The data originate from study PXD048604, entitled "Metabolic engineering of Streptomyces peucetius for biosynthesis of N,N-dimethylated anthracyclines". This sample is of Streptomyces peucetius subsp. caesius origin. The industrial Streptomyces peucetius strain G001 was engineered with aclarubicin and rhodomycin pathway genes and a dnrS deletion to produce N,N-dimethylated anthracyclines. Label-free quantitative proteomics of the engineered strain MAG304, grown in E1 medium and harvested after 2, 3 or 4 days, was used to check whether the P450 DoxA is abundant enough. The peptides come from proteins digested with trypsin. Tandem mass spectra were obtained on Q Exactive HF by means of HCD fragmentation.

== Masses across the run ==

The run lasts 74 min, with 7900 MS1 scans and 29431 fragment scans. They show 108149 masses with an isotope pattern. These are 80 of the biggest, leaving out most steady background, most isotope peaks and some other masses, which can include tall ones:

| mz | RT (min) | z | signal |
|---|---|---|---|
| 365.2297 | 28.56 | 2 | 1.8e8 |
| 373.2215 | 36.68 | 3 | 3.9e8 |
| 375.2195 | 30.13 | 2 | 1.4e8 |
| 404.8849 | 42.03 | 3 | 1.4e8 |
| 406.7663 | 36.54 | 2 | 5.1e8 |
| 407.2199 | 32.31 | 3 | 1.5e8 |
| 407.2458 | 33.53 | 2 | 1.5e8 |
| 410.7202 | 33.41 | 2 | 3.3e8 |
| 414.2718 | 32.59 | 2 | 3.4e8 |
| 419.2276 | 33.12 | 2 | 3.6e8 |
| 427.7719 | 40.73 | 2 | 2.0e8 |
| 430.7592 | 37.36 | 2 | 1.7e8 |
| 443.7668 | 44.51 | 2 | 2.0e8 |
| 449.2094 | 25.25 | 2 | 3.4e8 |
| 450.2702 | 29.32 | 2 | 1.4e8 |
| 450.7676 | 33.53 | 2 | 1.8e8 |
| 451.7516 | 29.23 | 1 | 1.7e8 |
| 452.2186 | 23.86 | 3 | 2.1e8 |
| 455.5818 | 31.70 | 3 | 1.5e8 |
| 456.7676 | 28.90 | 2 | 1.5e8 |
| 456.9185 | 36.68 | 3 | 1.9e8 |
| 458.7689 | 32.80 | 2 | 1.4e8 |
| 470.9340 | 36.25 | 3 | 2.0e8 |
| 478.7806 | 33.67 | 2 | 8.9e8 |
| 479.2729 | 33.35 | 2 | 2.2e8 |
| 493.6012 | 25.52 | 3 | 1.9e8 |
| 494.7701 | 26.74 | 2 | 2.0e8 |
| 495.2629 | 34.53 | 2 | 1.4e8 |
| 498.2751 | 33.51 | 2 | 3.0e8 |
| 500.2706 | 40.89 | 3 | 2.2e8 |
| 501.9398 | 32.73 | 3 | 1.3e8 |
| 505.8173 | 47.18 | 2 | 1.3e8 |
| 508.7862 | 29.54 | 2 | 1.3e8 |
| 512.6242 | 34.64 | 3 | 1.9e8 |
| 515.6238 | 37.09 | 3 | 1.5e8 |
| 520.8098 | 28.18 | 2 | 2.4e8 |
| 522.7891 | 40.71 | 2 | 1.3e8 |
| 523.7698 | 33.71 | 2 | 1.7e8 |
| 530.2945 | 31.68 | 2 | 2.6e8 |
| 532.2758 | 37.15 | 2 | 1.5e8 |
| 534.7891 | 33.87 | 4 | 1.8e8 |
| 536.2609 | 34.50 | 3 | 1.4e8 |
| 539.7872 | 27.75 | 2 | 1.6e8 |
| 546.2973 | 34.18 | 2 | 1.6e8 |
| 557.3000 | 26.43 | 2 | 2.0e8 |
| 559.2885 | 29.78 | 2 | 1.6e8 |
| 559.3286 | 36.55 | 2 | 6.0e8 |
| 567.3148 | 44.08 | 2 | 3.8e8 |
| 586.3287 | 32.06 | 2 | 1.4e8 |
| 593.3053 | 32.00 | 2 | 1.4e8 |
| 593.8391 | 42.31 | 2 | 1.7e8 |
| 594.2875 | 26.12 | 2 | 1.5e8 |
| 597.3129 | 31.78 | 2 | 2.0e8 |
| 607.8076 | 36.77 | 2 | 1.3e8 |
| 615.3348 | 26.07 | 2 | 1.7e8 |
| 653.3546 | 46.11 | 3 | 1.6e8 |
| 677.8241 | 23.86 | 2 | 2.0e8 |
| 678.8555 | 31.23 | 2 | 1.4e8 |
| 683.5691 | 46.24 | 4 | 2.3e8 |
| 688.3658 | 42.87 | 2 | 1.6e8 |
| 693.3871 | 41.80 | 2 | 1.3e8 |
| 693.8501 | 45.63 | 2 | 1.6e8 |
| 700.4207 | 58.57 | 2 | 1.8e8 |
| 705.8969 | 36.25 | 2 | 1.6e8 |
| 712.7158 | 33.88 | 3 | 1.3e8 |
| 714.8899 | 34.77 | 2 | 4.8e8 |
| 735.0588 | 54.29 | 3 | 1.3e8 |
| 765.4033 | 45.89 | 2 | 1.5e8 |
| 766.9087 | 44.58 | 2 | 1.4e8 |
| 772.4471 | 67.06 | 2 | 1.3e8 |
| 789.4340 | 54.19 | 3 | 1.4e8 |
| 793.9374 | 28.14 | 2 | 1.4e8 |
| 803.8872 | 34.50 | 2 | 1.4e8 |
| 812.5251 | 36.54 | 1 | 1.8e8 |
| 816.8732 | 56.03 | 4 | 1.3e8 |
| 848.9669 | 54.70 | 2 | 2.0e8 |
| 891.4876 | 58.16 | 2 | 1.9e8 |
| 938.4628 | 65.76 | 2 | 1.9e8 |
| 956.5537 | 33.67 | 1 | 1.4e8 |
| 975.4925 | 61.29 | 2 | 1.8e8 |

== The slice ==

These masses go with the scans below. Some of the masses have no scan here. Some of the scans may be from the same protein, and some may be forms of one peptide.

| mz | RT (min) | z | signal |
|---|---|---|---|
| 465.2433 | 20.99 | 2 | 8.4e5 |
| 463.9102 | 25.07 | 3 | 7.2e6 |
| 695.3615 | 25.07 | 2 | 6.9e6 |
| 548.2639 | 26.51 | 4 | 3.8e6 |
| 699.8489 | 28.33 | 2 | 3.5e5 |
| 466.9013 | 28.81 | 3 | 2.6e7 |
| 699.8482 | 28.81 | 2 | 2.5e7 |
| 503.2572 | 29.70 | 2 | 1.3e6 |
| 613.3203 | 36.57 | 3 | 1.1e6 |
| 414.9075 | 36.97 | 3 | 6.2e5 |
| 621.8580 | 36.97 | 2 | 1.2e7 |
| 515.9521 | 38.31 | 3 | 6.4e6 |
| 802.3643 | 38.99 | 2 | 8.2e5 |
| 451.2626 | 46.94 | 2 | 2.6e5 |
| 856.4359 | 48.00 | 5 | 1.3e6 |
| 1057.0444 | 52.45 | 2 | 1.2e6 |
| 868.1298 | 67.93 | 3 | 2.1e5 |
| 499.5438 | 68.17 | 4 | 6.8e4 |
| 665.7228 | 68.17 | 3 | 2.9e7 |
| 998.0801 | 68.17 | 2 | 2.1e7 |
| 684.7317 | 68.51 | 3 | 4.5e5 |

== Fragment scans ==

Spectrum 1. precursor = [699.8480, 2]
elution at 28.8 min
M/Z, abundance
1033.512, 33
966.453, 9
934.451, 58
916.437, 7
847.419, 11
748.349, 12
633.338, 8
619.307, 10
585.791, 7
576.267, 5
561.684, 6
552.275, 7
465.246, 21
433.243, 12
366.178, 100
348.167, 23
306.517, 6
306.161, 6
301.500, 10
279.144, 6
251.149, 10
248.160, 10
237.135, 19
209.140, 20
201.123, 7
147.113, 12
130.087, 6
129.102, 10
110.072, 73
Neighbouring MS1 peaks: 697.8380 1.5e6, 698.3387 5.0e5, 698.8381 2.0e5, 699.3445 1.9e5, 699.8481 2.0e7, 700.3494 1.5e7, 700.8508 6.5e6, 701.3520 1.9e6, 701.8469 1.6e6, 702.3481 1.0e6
Peak labels: y1 +K at 147.113 | y2 +T at 248.160 | y4 +NA at 433.243 | y6 +AD at 619.307 | y7 +E at 748.349 | y8 +V at 847.419 | y9 +S at 934.451 | y10 +V at 1033.512 | y11(2+) +H at 585.791 | b3 +DLH at 366.178 | b4 +V at 465.246 | b5 +S at 552.275 | b9 at 966.453 | b11(2+) +NA at 576.267 | y1-H2O at 129.102 | y1-NH3 at 130.087 | y9-H2O at 916.437 | b3-H2O at 348.167 | b6-H2O at 633.338 | a2 at 201.123 | internal HV-CO at 209.140 | internal HV at 237.135 | internal LH at 251.149 | imm H at 110.072
Match: DLHVSVEADNATK
Estimated confidence: high, 99%
Other contenders: none in contention

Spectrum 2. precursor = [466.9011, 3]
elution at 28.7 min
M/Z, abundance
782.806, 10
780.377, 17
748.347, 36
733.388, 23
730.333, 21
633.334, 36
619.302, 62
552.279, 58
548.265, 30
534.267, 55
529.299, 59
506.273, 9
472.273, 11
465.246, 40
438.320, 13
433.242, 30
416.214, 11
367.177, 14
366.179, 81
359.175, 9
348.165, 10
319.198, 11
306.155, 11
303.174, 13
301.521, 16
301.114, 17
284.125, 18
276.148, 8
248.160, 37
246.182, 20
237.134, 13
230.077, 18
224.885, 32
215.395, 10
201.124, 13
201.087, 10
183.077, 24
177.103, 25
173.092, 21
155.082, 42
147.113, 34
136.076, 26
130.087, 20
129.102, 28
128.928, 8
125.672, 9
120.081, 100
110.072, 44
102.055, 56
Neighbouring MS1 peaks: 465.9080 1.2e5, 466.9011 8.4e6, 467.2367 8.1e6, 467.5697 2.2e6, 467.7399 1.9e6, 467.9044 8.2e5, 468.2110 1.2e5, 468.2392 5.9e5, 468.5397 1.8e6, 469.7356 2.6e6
Same neutral mass as scan 1, in a different charge state and at about the same time. Shared peaks include that scan's b3, b4, b5, y1, y2, y4, y6 and y7.
Peak labels: y1 +K at 147.113 | y2 +T at 248.160 | y3 +A at 319.198 | y4 +N at 433.242 | y5 +D at 548.265 | y6 +A at 619.302 | y7 +E at 748.347 | b3 +DLH at 366.179 | b4 +V at 465.246 | b5 +S at 552.279 | b7 +VE at 780.377 | y1-H2O at 129.102 | y1-NH3 at 130.087 | y4-NH3 at 416.214 | y7-H2O at 730.333 | b3-H2O at 348.165 | b5-H2O at 534.267 | b6-H2O at 633.334 | a2 at 201.124 | internal AT-H2O at 155.082 | internal AT at 173.092 | internal EA-H2O at 183.077 | internal EA at 201.087 | internal DN at 230.077 | internal HV at 237.134 | internal ADN at 301.114 | imm E at 102.055 | imm H at 110.072
Match: DLHVSVEADNATK
Estimated confidence: high, 99%
Other contenders: none in contention

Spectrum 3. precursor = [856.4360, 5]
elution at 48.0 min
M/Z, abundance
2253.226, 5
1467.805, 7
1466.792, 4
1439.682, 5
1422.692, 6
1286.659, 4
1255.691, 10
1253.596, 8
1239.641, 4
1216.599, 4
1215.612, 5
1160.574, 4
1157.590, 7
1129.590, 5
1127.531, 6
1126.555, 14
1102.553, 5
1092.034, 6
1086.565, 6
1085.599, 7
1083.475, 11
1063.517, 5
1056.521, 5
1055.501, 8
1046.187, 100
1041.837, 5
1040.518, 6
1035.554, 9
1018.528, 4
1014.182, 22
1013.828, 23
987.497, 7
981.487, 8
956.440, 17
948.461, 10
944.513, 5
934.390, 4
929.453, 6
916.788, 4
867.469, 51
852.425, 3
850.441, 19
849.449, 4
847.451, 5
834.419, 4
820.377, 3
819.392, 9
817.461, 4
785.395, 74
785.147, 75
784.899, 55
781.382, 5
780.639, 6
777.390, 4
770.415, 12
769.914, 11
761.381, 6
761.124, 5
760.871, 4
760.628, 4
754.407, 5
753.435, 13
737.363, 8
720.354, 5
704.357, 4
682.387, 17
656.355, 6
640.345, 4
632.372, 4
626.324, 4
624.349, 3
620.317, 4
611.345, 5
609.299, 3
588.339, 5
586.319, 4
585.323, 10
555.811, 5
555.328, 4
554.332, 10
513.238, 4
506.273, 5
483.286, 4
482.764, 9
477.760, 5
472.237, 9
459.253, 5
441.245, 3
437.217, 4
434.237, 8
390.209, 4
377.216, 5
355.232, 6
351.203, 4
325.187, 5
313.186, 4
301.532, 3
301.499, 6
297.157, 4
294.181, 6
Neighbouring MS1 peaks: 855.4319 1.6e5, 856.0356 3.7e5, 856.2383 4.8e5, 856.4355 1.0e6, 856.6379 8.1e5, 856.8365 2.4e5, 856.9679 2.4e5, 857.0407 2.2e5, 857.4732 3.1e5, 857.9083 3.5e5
Peak labels: no assignments
Match: no peptide assigned

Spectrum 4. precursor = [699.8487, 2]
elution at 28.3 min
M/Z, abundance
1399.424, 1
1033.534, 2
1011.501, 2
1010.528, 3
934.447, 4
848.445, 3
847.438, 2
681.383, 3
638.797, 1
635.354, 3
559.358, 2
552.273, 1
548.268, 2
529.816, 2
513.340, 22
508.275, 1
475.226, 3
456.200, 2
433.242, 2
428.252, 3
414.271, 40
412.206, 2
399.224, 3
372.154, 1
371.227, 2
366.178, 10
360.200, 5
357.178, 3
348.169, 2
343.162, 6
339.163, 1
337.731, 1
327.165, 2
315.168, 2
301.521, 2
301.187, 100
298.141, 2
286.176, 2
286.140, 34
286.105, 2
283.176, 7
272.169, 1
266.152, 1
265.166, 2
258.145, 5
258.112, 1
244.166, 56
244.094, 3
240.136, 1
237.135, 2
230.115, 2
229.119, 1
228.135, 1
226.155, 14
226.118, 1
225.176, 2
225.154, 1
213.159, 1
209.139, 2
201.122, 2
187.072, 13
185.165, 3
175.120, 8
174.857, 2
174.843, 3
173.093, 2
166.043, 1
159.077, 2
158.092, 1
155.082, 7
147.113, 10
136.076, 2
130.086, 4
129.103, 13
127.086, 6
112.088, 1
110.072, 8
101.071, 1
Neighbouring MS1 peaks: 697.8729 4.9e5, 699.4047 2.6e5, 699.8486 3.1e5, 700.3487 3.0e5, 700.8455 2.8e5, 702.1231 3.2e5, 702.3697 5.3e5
Same neutral mass as scan 2, in a different charge state and at about the same time. The peaks in common include that scan's b3, b5, y1, y4 and y5.
Peak labels: y1 +K at 147.113 | y4 +NAT at 433.242 | y5 +D at 548.268 | y9 at 934.447 | b2 +DL at 229.119 | b3 +H at 366.178 | b5 +VS at 552.273 | y1-H2O at 129.103 | y1-NH3 at 130.086 | y3-H2O at 301.187 | b3-H2O at 348.169 | a2 at 201.122 | internal VSV at 286.176 | internal ADNA at 372.154 | imm H at 110.072
Match: DLHVSVEADNATK
Estimated confidence: high, 99%
Other contenders: none in contention

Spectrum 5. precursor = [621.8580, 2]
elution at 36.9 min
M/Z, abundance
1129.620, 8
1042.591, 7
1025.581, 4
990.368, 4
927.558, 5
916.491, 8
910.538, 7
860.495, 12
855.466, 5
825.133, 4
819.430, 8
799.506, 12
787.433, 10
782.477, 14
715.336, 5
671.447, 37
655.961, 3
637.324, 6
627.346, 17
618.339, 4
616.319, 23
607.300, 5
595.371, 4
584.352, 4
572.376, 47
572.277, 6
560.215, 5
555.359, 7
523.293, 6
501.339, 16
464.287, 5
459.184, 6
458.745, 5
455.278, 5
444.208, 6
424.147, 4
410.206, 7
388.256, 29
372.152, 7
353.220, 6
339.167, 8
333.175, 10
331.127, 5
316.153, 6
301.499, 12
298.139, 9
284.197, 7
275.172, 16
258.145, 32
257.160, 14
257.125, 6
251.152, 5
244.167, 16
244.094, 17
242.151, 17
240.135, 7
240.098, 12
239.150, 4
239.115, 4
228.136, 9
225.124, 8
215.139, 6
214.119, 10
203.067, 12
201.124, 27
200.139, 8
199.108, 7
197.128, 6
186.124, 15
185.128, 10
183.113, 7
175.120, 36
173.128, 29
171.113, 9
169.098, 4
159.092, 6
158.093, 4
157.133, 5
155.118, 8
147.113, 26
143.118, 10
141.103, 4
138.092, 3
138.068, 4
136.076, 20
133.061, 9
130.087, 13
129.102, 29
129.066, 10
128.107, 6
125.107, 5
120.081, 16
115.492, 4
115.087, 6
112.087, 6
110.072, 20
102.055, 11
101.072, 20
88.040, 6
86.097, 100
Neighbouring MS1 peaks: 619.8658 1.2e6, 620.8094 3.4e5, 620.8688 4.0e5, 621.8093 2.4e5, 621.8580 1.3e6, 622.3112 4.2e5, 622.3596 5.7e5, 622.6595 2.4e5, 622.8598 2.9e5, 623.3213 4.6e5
Peak labels: y1 +K at 147.113 | y2 +Q at 275.172 | y3 +L at 388.256 | y4 +L at 501.339 | y5 +A at 572.376 | y6 +V at 671.447 | y7 +Q at 799.506 | y8 +Q at 927.558 | y8(2+) at 464.287 | y9 +D at 1042.591 | y10 +S at 1129.620 | b2 +LS at 201.124 | b3 +D at 316.153 | b4 +Q at 444.208 | b5 +Q at 572.277 | b8 +VAL at 855.466 | y1-H2O at 129.102 | y1-NH3 at 130.087 | y2-H2O at 257.160 | y2-NH3 at 258.145 | y5-NH3 at 555.359 | y7-NH3 at 782.477 | y8-NH3 at 910.538 | b2-H2O at 183.113 | b3-H2O at 298.139 | a2 at 173.128 | internal VA-CO at 143.118 | internal AL-CO at 157.133 | internal VA at 171.113 | internal AL at 185.128 | internal QV-CO at 200.139 | internal SD at 203.067 | internal QV at 228.136 | internal LQ at 242.151 | internal DQ at 244.094 | internal QQ at 257.125 | internal VAL at 284.197 | internal SDQ at 331.127 | internal DQQ at 372.152 | internal SDQQ at 459.184 | imm L/I at 86.097 | imm D at 88.040 | imm Q at 101.072
Match: LSDQQVALLQK
Estimated confidence: high, 99%
Other contenders: none in contention

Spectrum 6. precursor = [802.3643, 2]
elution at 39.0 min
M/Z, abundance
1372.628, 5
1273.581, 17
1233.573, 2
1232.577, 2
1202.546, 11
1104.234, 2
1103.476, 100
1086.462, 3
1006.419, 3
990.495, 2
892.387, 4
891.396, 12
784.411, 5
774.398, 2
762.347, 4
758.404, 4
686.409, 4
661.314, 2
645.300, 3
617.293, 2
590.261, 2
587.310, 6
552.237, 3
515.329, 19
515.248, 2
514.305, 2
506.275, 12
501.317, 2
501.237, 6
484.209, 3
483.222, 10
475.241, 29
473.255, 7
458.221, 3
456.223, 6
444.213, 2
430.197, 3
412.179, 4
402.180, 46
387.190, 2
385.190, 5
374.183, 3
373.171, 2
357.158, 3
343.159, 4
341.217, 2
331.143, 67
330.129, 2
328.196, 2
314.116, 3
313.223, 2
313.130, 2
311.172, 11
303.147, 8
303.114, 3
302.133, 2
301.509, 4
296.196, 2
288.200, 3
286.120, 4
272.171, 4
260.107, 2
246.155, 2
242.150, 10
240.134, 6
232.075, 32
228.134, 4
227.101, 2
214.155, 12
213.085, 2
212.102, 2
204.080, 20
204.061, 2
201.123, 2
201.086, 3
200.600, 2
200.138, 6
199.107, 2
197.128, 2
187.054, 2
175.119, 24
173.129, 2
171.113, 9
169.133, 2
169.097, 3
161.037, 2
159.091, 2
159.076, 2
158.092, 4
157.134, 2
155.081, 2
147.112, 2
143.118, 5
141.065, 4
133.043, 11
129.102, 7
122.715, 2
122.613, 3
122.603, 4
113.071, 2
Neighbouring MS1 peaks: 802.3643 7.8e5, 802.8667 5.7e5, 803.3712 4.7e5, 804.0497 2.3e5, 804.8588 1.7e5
Peak labels: y1 +R at 175.119 | y4 +GGW at 475.241 | y7 +TAD at 762.347 | y8 +E at 891.396 | y9 +D at 1006.419 | y10 +P at 1103.476 | y10(2+) at 552.237 | y11 +V at 1202.546 | y12 +A at 1273.581 | b2 +C[Carbamidomethyl]A at 232.075 | b3 +V at 331.143 | b4 +A at 402.180 | y1-NH3 at 158.092 | b3-H2O at 313.130 | a1 at 133.043 | a2 at 204.080 | a3 at 303.147 | a4 at 374.183 | internal AV-CO at 143.118 | internal VP-CO at 169.133 | internal AV at 171.113 | internal VP at 197.128 | internal PD at 213.085 | internal AVA at 242.150 | internal ETA at 302.133 | internal AVAV at 341.217 | imm W at 159.091
Match: C[Carbamidomethyl]AVAVPDETADGGWR
Estimated confidence: high, 99%
Other contenders: none in contention

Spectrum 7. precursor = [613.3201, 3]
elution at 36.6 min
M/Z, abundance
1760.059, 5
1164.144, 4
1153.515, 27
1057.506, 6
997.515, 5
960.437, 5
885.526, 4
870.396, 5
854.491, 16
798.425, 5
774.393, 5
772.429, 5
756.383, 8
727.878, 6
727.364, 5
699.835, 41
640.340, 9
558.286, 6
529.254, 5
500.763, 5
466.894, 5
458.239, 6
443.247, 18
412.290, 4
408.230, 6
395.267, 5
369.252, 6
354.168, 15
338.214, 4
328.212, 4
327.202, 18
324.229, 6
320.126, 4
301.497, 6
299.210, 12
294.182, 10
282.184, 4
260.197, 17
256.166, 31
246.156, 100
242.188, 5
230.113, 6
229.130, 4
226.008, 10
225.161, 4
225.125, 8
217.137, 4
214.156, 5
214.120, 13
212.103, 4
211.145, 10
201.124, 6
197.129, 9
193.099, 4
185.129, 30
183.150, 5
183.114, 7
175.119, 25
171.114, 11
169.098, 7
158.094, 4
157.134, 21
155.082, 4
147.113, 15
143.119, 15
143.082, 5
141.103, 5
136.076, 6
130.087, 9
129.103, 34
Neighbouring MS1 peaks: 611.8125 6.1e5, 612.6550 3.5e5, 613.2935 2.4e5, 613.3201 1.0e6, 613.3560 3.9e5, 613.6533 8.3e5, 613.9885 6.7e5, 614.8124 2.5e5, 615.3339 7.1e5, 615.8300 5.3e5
Peak labels: y1 +R at 175.119 | y2 +A at 246.156 | y4 +PD at 458.239 | y8(2+) at 443.247 | y9(2+) +D at 500.763 | y13(2+) at 699.835 | y14(2+) +L at 756.383 | b2 +LA at 185.129 | b3 +A at 256.166 | b4 +A at 327.202 | y1-NH3 at 158.094 | y2-NH3 at 229.130 | a2 at 157.134 | a4 at 299.210 | internal PA-CO at 141.103 | internal AA at 143.082 | internal PA at 169.098 | internal LP-CO at 183.150 | internal LP at 211.145 | internal AAA at 214.120
Match: LAAALPADDDGTLRPDAR
Estimated confidence: high, 99%
Other contenders: none in contention
From: Polyprenol-phosphate-mannose--protein mannosyltransferase (OGH68_14590, A0ABY6I6P0)

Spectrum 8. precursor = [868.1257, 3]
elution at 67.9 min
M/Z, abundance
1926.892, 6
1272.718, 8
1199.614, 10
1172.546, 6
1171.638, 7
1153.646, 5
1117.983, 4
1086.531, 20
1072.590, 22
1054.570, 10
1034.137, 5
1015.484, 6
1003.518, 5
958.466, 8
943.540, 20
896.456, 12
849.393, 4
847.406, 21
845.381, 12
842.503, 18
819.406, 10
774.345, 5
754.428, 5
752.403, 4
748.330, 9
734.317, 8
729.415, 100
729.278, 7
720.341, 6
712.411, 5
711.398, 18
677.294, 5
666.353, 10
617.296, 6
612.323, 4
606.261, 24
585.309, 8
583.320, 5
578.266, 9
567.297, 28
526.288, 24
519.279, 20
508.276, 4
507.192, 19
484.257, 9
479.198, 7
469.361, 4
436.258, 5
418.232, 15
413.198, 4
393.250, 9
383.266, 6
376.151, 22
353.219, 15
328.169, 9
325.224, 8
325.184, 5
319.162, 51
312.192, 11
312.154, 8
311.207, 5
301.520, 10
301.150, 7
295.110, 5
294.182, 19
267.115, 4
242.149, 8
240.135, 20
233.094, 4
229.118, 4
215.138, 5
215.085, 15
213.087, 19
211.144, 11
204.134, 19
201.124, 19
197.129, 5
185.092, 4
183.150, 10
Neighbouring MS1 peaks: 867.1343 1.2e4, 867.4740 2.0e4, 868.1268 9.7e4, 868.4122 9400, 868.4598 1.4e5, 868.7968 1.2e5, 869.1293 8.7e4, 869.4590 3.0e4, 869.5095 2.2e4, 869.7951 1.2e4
Peak labels: y2 +GK at 204.134 | y3 +N[Deamidated] at 319.162 | y4 +V at 418.232 | y5 +T at 519.279 | y7 +PL at 729.415 | y8 +L at 842.503 | y9 +T at 943.540 | y10 +E at 1072.590 | y11 +V at 1171.638 | y12 +T at 1272.718 | b3 +AGL at 242.149 | b6 +PDY at 617.296 | b7 +M at 748.330 | b8 +V at 847.406 | b10 +PA at 1015.484 | b11 +A at 1086.531 | b12 +L at 1199.614 | y3-H2O at 301.150 | y7-H2O at 711.398 | y10-H2O at 1054.570 | y11-H2O at 1153.646 | a7 at 720.341 | a8 at 819.406 | internal LP-CO at 183.150 | internal PD-CO at 185.092 | internal VP at 197.129 | internal TV at 201.124 | internal LP at 211.144 | internal PD at 213.087 | internal MT-H2O at 215.085 | internal TL at 215.138 | internal VE at 229.118 | internal MT at 233.094 | internal PAA at 240.135 | internal YM-CO at 267.115 | internal TLP-H2O at 294.182 | internal YM at 295.110 | internal TLP at 312.192 | internal MVP at 328.169 | internal PAAL at 353.219 | internal PDY at 376.151 | internal PAALM at 484.257 | internal PDYM at 507.192 | internal PLTVN[Deamidated] at 526.288 | internal PAALMT at 585.309 | internal PDYMV at 606.261
Match: AGLPDYMVPAALMTVETLPLTVN[Deamidated]GK
Estimated confidence: high, 99%
Other contenders: none in contention

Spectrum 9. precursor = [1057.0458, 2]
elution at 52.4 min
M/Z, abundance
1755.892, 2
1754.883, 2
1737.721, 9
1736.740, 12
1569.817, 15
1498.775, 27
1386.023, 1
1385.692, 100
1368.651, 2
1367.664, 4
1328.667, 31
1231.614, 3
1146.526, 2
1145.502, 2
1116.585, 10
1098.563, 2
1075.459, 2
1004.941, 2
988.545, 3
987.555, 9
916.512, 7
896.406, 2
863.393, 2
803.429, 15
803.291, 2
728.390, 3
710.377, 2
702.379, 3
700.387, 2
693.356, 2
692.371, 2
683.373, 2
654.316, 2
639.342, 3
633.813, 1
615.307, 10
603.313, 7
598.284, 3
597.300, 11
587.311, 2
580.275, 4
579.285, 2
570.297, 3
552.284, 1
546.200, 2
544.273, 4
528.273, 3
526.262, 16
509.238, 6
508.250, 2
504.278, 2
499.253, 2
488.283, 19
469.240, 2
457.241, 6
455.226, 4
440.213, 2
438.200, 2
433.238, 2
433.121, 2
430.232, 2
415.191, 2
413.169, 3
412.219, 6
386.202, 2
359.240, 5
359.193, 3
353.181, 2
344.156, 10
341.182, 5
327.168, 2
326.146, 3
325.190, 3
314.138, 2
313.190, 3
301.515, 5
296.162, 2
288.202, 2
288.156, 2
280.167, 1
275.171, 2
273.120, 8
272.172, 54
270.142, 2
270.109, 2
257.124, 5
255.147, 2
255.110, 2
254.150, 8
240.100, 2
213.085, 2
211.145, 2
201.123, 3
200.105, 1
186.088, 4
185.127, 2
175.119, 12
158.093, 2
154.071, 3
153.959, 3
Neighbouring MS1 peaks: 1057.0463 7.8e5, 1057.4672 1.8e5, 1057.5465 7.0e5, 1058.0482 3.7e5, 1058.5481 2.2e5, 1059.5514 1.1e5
Peak labels: y1 +R at 175.119 | y2 +L at 288.202 | y3 +A at 359.240 | y4 +E at 488.283 | y5 +D at 603.313 | y6 +V at 702.379 | y7 +T at 803.429 | y8 +I at 916.512 | y9 +A at 987.555 | y10 +E at 1116.585 | y11 +D at 1231.614 | y12 +P at 1328.667 | y13 +G at 1385.692 | y13(2+) at 693.356 | y14 +I at 1498.775 | y15 +A at 1569.817 | y17 +GQ at 1754.883 | b4 at 359.193 | b6 +GQ at 544.273 | b7 +A at 615.307 | b8 +I at 728.390 | y1-NH3 at 158.093 | y10-H2O at 1098.563 | y13-H2O at 1367.664 | y13-NH3 at 1368.651 | b3-H2O at 254.150 | b4-H2O at 341.182 | b6-H2O at 526.262 | b7-H2O at 597.300 | b7-NH3 at 598.284 | b8-H2O at 710.377 | a7 at 587.311 | internal AI at 185.127 | internal GQ at 186.088 | internal QA at 200.105 | internal SL at 201.123 | internal PD at 213.085 | internal SGQ-H2O at 255.110 | internal GQA at 257.124 | internal GPD at 270.109 | internal SGQ at 273.120 | internal SLS at 288.156 | internal QAI at 313.190 | internal SGQA at 344.156 | internal LSGQ at 386.202 | internal PDEA at 413.169 | y17 13C at 1755.892
Match: ASLSGQAIGPDEAITVDEALR
Estimated confidence: high, 99%
Other contenders: none in contention

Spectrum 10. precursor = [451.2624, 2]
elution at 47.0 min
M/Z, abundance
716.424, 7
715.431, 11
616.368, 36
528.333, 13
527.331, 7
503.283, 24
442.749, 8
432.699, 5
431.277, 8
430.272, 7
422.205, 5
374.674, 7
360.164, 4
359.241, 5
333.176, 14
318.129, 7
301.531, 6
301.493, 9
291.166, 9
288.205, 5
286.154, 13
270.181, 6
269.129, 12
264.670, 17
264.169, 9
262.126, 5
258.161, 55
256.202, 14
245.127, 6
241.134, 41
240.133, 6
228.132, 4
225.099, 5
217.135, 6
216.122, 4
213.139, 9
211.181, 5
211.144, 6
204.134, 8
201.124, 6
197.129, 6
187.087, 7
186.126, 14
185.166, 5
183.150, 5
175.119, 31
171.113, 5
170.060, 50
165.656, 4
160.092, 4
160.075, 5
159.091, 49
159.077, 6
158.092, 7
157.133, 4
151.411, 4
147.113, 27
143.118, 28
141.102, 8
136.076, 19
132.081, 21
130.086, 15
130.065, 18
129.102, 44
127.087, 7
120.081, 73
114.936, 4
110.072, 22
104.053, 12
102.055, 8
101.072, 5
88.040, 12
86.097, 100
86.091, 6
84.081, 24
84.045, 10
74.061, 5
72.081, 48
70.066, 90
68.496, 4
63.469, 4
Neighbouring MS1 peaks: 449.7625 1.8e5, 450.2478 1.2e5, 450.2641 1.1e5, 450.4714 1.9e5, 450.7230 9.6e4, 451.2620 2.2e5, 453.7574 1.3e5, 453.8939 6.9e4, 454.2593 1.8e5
Peak labels: y1 +K at 147.113 | y3 +GE at 333.176 | y5 +GL at 503.283 | y6 +I at 616.368 | y7 +V at 715.431 | b2 +WV at 286.154 | y1-H2O at 129.102 | y1-NH3 at 130.086 | a2 at 258.161 | prec-NH3(2+) at 442.749 | internal GLG at 228.132 | internal VIG at 270.181 | imm V at 72.081 | imm E-H2O at 84.045 | imm K-NH3 at 84.081 | imm L/I at 86.097 | imm E at 102.055 | imm W at 159.091
Match: WVIGLGEK
Estimated confidence: fairly high, 90%
Other contenders: none in contention
From: Polyprenol-phosphate-mannose--protein mannosyltransferase (OGH68_14590, A0ABY6I6P0)

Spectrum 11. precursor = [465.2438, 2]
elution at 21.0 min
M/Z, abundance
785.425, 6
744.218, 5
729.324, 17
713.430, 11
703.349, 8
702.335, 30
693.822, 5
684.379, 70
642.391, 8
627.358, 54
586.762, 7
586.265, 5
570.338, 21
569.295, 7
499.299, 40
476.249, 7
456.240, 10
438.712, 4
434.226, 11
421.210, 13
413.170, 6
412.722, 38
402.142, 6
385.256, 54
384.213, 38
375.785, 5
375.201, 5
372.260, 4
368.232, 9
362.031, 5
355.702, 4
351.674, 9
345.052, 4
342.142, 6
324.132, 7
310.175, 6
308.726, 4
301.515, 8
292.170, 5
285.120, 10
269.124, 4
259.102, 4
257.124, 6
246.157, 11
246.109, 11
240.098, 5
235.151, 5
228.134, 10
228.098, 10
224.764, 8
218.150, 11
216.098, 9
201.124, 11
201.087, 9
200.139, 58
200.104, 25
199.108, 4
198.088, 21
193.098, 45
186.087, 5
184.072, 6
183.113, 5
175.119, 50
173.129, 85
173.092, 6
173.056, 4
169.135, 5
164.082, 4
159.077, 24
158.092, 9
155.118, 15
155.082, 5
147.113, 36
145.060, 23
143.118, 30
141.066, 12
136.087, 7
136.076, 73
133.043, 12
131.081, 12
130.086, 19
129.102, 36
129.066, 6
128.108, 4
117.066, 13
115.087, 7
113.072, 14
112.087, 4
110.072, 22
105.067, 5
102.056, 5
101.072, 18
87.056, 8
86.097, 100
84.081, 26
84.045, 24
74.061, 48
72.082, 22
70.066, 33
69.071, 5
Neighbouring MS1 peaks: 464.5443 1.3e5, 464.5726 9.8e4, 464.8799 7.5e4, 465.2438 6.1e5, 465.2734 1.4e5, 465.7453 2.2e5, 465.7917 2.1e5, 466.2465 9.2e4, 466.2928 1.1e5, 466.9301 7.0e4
Peak labels: y1 +R at 175.119 | y3 +PL at 385.256 | y4 +N at 499.299 | y5 +A at 570.338 | y6 +G at 627.358 | y7 +G at 684.379 | y8 +T at 785.425 | b2 +SG at 145.060 | b3 +T at 246.109 | y1-NH3 at 158.092 | y3-NH3 at 368.232 | y8-H2O(2+) at 384.213 | y9-H2O(2+) at 412.722 | b3-H2O at 228.098 | b4-H2O at 285.120 | b5-H2O at 342.142 | a2 at 117.066 | prec-H2O(2+) at 456.240 | internal GGA at 186.087 | internal GTG-H2O at 198.088 | internal GTG at 216.098 | imm P at 70.066 | imm T at 74.061 | imm L/I at 86.097 | imm N at 87.056 | imm R-NH3 at 112.087
Match: SGTGGANPLR
Estimated confidence: high, 99%
Other contenders: none in contention

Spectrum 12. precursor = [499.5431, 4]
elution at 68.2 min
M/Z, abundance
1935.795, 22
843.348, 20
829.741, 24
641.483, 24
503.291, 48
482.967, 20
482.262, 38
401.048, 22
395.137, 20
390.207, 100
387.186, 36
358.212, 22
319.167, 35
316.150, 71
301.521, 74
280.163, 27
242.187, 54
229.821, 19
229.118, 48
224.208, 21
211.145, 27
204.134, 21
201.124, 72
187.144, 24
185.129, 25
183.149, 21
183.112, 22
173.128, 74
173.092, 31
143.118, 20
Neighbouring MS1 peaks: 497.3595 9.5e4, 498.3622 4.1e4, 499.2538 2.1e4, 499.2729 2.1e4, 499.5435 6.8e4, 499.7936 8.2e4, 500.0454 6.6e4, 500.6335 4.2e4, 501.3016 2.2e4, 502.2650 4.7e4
Peak labels: y3 +SGR at 319.167 | y4 +A at 390.207 | y5 +I at 503.291 | b2 +TV at 201.124 | b3 +D at 316.150 | b2-H2O at 183.112 | a2 at 173.128
Match: TVDLIAPVTIGALDLIASGR
Estimated confidence: fairly high, 90%
Other contenders: none in contention

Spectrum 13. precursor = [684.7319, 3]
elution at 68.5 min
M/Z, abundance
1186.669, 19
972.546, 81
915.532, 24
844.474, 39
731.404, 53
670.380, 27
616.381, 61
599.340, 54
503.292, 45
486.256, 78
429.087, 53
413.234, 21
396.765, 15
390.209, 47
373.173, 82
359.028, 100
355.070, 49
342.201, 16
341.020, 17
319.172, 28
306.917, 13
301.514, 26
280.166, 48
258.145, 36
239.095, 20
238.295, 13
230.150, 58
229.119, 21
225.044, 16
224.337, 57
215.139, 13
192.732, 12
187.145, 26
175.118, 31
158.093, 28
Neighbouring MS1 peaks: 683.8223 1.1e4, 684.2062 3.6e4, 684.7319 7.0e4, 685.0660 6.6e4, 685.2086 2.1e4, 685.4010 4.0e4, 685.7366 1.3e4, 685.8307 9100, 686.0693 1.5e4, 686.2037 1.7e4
Compared with scan 12, this peptide measures about 57.03 Da heavier. The peaks in common include scan 12's y3, y4 and y5. Shifted by that mass: scan 12's b3 to 373.173.
Peak labels: y1 +R at 175.118 | y3 +SG at 319.172 | y4 +A at 390.209 | y5 +I at 503.292 | y6 +L at 616.381 | y7 +D at 731.404 | y9 +AL at 915.532 | y10 +G at 972.546 | y12 +TI at 1186.669 | b2 +[Carbamidomethyl]-TV at 258.145 | b3 +D at 373.173 | b4 +L at 486.256 | b5 +I at 599.340 | b6 +A at 670.380 | y1-NH3 at 158.093 | a2 at 230.150 | internal TI-CO at 187.145 | internal TI at 215.139 | internal DL at 229.119 | internal DLI at 342.201
Match: [Carbamidomethyl]-TVDLIAPVTIGALDLIASGR
Estimated confidence: medium, 70%
Other contenders: none in contention

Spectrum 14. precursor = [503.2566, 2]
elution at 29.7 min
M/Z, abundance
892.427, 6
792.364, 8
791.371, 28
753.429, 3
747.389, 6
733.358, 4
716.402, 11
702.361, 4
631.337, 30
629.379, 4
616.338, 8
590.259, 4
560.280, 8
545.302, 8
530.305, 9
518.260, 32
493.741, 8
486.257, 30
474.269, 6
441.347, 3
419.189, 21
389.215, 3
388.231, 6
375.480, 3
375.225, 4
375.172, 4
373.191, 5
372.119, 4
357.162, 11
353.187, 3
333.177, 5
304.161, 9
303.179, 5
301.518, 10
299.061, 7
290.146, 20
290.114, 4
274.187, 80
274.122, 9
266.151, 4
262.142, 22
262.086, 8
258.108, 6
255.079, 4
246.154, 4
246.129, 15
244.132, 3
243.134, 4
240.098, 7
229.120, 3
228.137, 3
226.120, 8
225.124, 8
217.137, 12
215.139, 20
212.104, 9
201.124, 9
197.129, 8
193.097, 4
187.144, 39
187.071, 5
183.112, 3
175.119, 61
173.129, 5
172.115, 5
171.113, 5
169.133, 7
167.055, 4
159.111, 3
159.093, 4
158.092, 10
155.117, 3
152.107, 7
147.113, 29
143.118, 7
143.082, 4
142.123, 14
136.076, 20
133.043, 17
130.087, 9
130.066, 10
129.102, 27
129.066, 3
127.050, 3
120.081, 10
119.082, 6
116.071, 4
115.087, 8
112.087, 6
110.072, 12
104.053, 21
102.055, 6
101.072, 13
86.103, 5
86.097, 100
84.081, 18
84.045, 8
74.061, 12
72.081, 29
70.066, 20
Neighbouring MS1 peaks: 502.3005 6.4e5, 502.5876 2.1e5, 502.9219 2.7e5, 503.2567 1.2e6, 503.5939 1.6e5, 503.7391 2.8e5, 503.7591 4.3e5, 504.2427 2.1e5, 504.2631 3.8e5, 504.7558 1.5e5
Peak labels: y1 +R at 175.119 | y2 +D at 290.146 | y3 +E at 419.189 | y4 +V at 518.260 | y5 +L at 631.337 | y6 +C[Carbamidomethyl] at 791.371 | y7 +T at 892.427 | b2 +LT at 215.139 | b3 +C[Carbamidomethyl] at 375.172 | y1-NH3 at 158.092 | b2-H2O at 197.129 | b3-H2O at 357.162 | a2 at 187.144 | internal C[Carbamidomethyl]LV at 373.191 | imm V at 72.081 | imm T at 74.061 | imm E-H2O at 84.045 | imm L/I at 86.097 | imm E at 102.055 | imm R-NH3 at 112.087 | imm C(cam) at 133.043
Match: LTC[Carbamidomethyl]LVEDR
Estimated confidence: high, 99%
Other contenders: none in contention

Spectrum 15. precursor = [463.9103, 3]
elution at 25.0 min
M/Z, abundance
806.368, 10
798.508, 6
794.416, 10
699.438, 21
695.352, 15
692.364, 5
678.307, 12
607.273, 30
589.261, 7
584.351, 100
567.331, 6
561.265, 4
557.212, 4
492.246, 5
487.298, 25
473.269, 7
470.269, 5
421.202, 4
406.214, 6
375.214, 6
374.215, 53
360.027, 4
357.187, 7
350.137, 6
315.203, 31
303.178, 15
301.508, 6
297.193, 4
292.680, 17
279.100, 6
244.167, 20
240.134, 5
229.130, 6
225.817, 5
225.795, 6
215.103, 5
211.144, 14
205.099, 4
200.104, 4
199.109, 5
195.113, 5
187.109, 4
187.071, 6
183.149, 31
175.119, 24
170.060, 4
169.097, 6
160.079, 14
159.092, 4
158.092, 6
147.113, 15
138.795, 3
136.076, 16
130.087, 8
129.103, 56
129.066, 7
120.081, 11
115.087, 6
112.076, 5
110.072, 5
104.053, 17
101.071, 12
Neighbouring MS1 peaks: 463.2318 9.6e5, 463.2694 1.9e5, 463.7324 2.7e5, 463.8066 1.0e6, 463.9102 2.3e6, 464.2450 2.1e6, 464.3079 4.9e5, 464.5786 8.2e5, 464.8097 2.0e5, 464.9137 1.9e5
Peak labels: y1 +R at 175.119 | y3 +GA at 303.178 | y4 +A at 374.215 | y5 +L at 487.298 | y6 +P at 584.351 | y6(2+) at 292.680 | b4 at 492.246 | b5 +D at 607.273 | b6 +A at 678.307 | b7 +Q at 806.368 | y1-NH3 at 158.092 | y2-NH3 at 229.130 | y4-NH3 at 357.187 | y5-NH3 at 470.269 | y6-NH3 at 567.331 | b2-H2O at 240.134 | b5-H2O at 589.261 | internal AG at 129.066 | internal PL-CO at 183.149 | internal AD at 187.071 | internal AQ at 200.104 | internal PL at 211.144 | internal YAD at 350.137 | imm Q at 101.071 | imm Y at 136.076
Match: KEYADAQPLAGAR
Estimated confidence: high, 99%
Other contenders: none in contention
Probably co-isolated: KVLISAPAK (2+), giving y1 at 147.113 | y3 at 315.203 | y5 at 473.269 | y7 at 699.438 | y8 at 798.508

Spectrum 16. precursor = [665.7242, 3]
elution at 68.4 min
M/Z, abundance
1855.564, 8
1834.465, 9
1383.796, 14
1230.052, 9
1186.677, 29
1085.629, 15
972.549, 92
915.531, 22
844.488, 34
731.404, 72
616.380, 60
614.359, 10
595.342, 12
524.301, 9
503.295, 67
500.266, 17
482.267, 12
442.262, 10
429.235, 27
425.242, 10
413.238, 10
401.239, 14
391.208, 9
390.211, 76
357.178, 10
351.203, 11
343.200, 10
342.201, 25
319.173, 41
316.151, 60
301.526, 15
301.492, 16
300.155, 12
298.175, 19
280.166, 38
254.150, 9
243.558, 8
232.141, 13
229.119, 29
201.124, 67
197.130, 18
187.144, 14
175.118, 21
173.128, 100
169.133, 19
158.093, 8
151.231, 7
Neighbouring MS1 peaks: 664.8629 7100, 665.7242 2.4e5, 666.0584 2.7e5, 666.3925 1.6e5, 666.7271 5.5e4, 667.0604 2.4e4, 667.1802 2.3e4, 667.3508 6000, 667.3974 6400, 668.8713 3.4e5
Same neutral mass as scan 12, in a different charge state and at about the same time. Shared peaks include that scan's b2, b3, y3, y4 and y5.
Peak labels: y1 +R at 175.118 | y2 +G at 232.141 | y3 +S at 319.173 | y4 +A at 390.211 | y5 +I at 503.295 | y6 +L at 616.380 | y7 +D at 731.404 | y8 +L at 844.488 | y9 +A at 915.531 | y10 +G at 972.549 | y11 +I at 1085.629 | y12 +T at 1186.677 | b2 +TV at 201.124 | b3 +D at 316.151 | b4 +L at 429.235 | y1-NH3 at 158.093 | b5-H2O at 524.301 | b6-H2O at 595.342 | a2 at 173.128 | a4 at 401.239 | internal PV-CO at 169.133 | internal PV at 197.130 | internal DL at 229.119 | internal PVT-H2O at 280.166 | internal PVT at 298.175 | internal ALD at 300.155 | internal DLI at 342.201 | internal TIGA at 343.200 | internal GALD at 357.178 | internal DLIA at 413.238
Match: TVDLIAPVTIGALDLIASGR
Estimated confidence: high, 99%
Other contenders: none in contention

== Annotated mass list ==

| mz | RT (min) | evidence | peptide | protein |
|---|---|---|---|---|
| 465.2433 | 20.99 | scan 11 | SGTGGANPLR | - |
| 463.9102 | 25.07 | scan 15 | KEYADAQPLAGAR | - |
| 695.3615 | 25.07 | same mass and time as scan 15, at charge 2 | KEYADAQPLAGAR | - |
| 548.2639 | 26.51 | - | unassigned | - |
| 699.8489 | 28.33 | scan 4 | DLHVSVEADNATK | - |
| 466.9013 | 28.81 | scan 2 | DLHVSVEADNATK | - |
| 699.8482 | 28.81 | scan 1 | DLHVSVEADNATK | - |
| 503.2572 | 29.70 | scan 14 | LTC[Carbamidomethyl]LVEDR | - |
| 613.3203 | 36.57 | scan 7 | LAAALPADDDGTLRPDAR | Polyprenol-phosphate-mannose--protein mannosyltransferase (A0ABY6I6P0) |
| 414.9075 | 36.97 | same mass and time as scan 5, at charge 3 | LSDQQVALLQK | - |
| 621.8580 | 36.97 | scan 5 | LSDQQVALLQK | - |
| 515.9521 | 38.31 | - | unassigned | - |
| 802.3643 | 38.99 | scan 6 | C[Carbamidomethyl]AVAVPDETADGGWR | - |
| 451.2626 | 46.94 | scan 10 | WVIGLGEK | Polyprenol-phosphate-mannose--protein mannosyltransferase (A0ABY6I6P0) |
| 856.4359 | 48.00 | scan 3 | unassigned | - |
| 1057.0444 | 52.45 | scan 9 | ASLSGQAIGPDEAITVDEALR | - |
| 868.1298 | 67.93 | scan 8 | AGLPDYMVPAALMTVETLPLTVN[Deamidated]GK | - |
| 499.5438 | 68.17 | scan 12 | TVDLIAPVTIGALDLIASGR | - |
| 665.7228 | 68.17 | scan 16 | TVDLIAPVTIGALDLIASGR | - |
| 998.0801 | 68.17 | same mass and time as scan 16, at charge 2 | TVDLIAPVTIGALDLIASGR | - |
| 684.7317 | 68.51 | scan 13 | [Carbamidomethyl]-TVDLIAPVTIGALDLIASGR (uncertain) | - |

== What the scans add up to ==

- Scans 7 and 10: 2 peptides of Polyprenol-phosphate-mannose--protein mannosyltransferase (OGH68_14590, A0ABY6I6P0). These scans cover residues 153-160 and 246-263 of its 576 residues.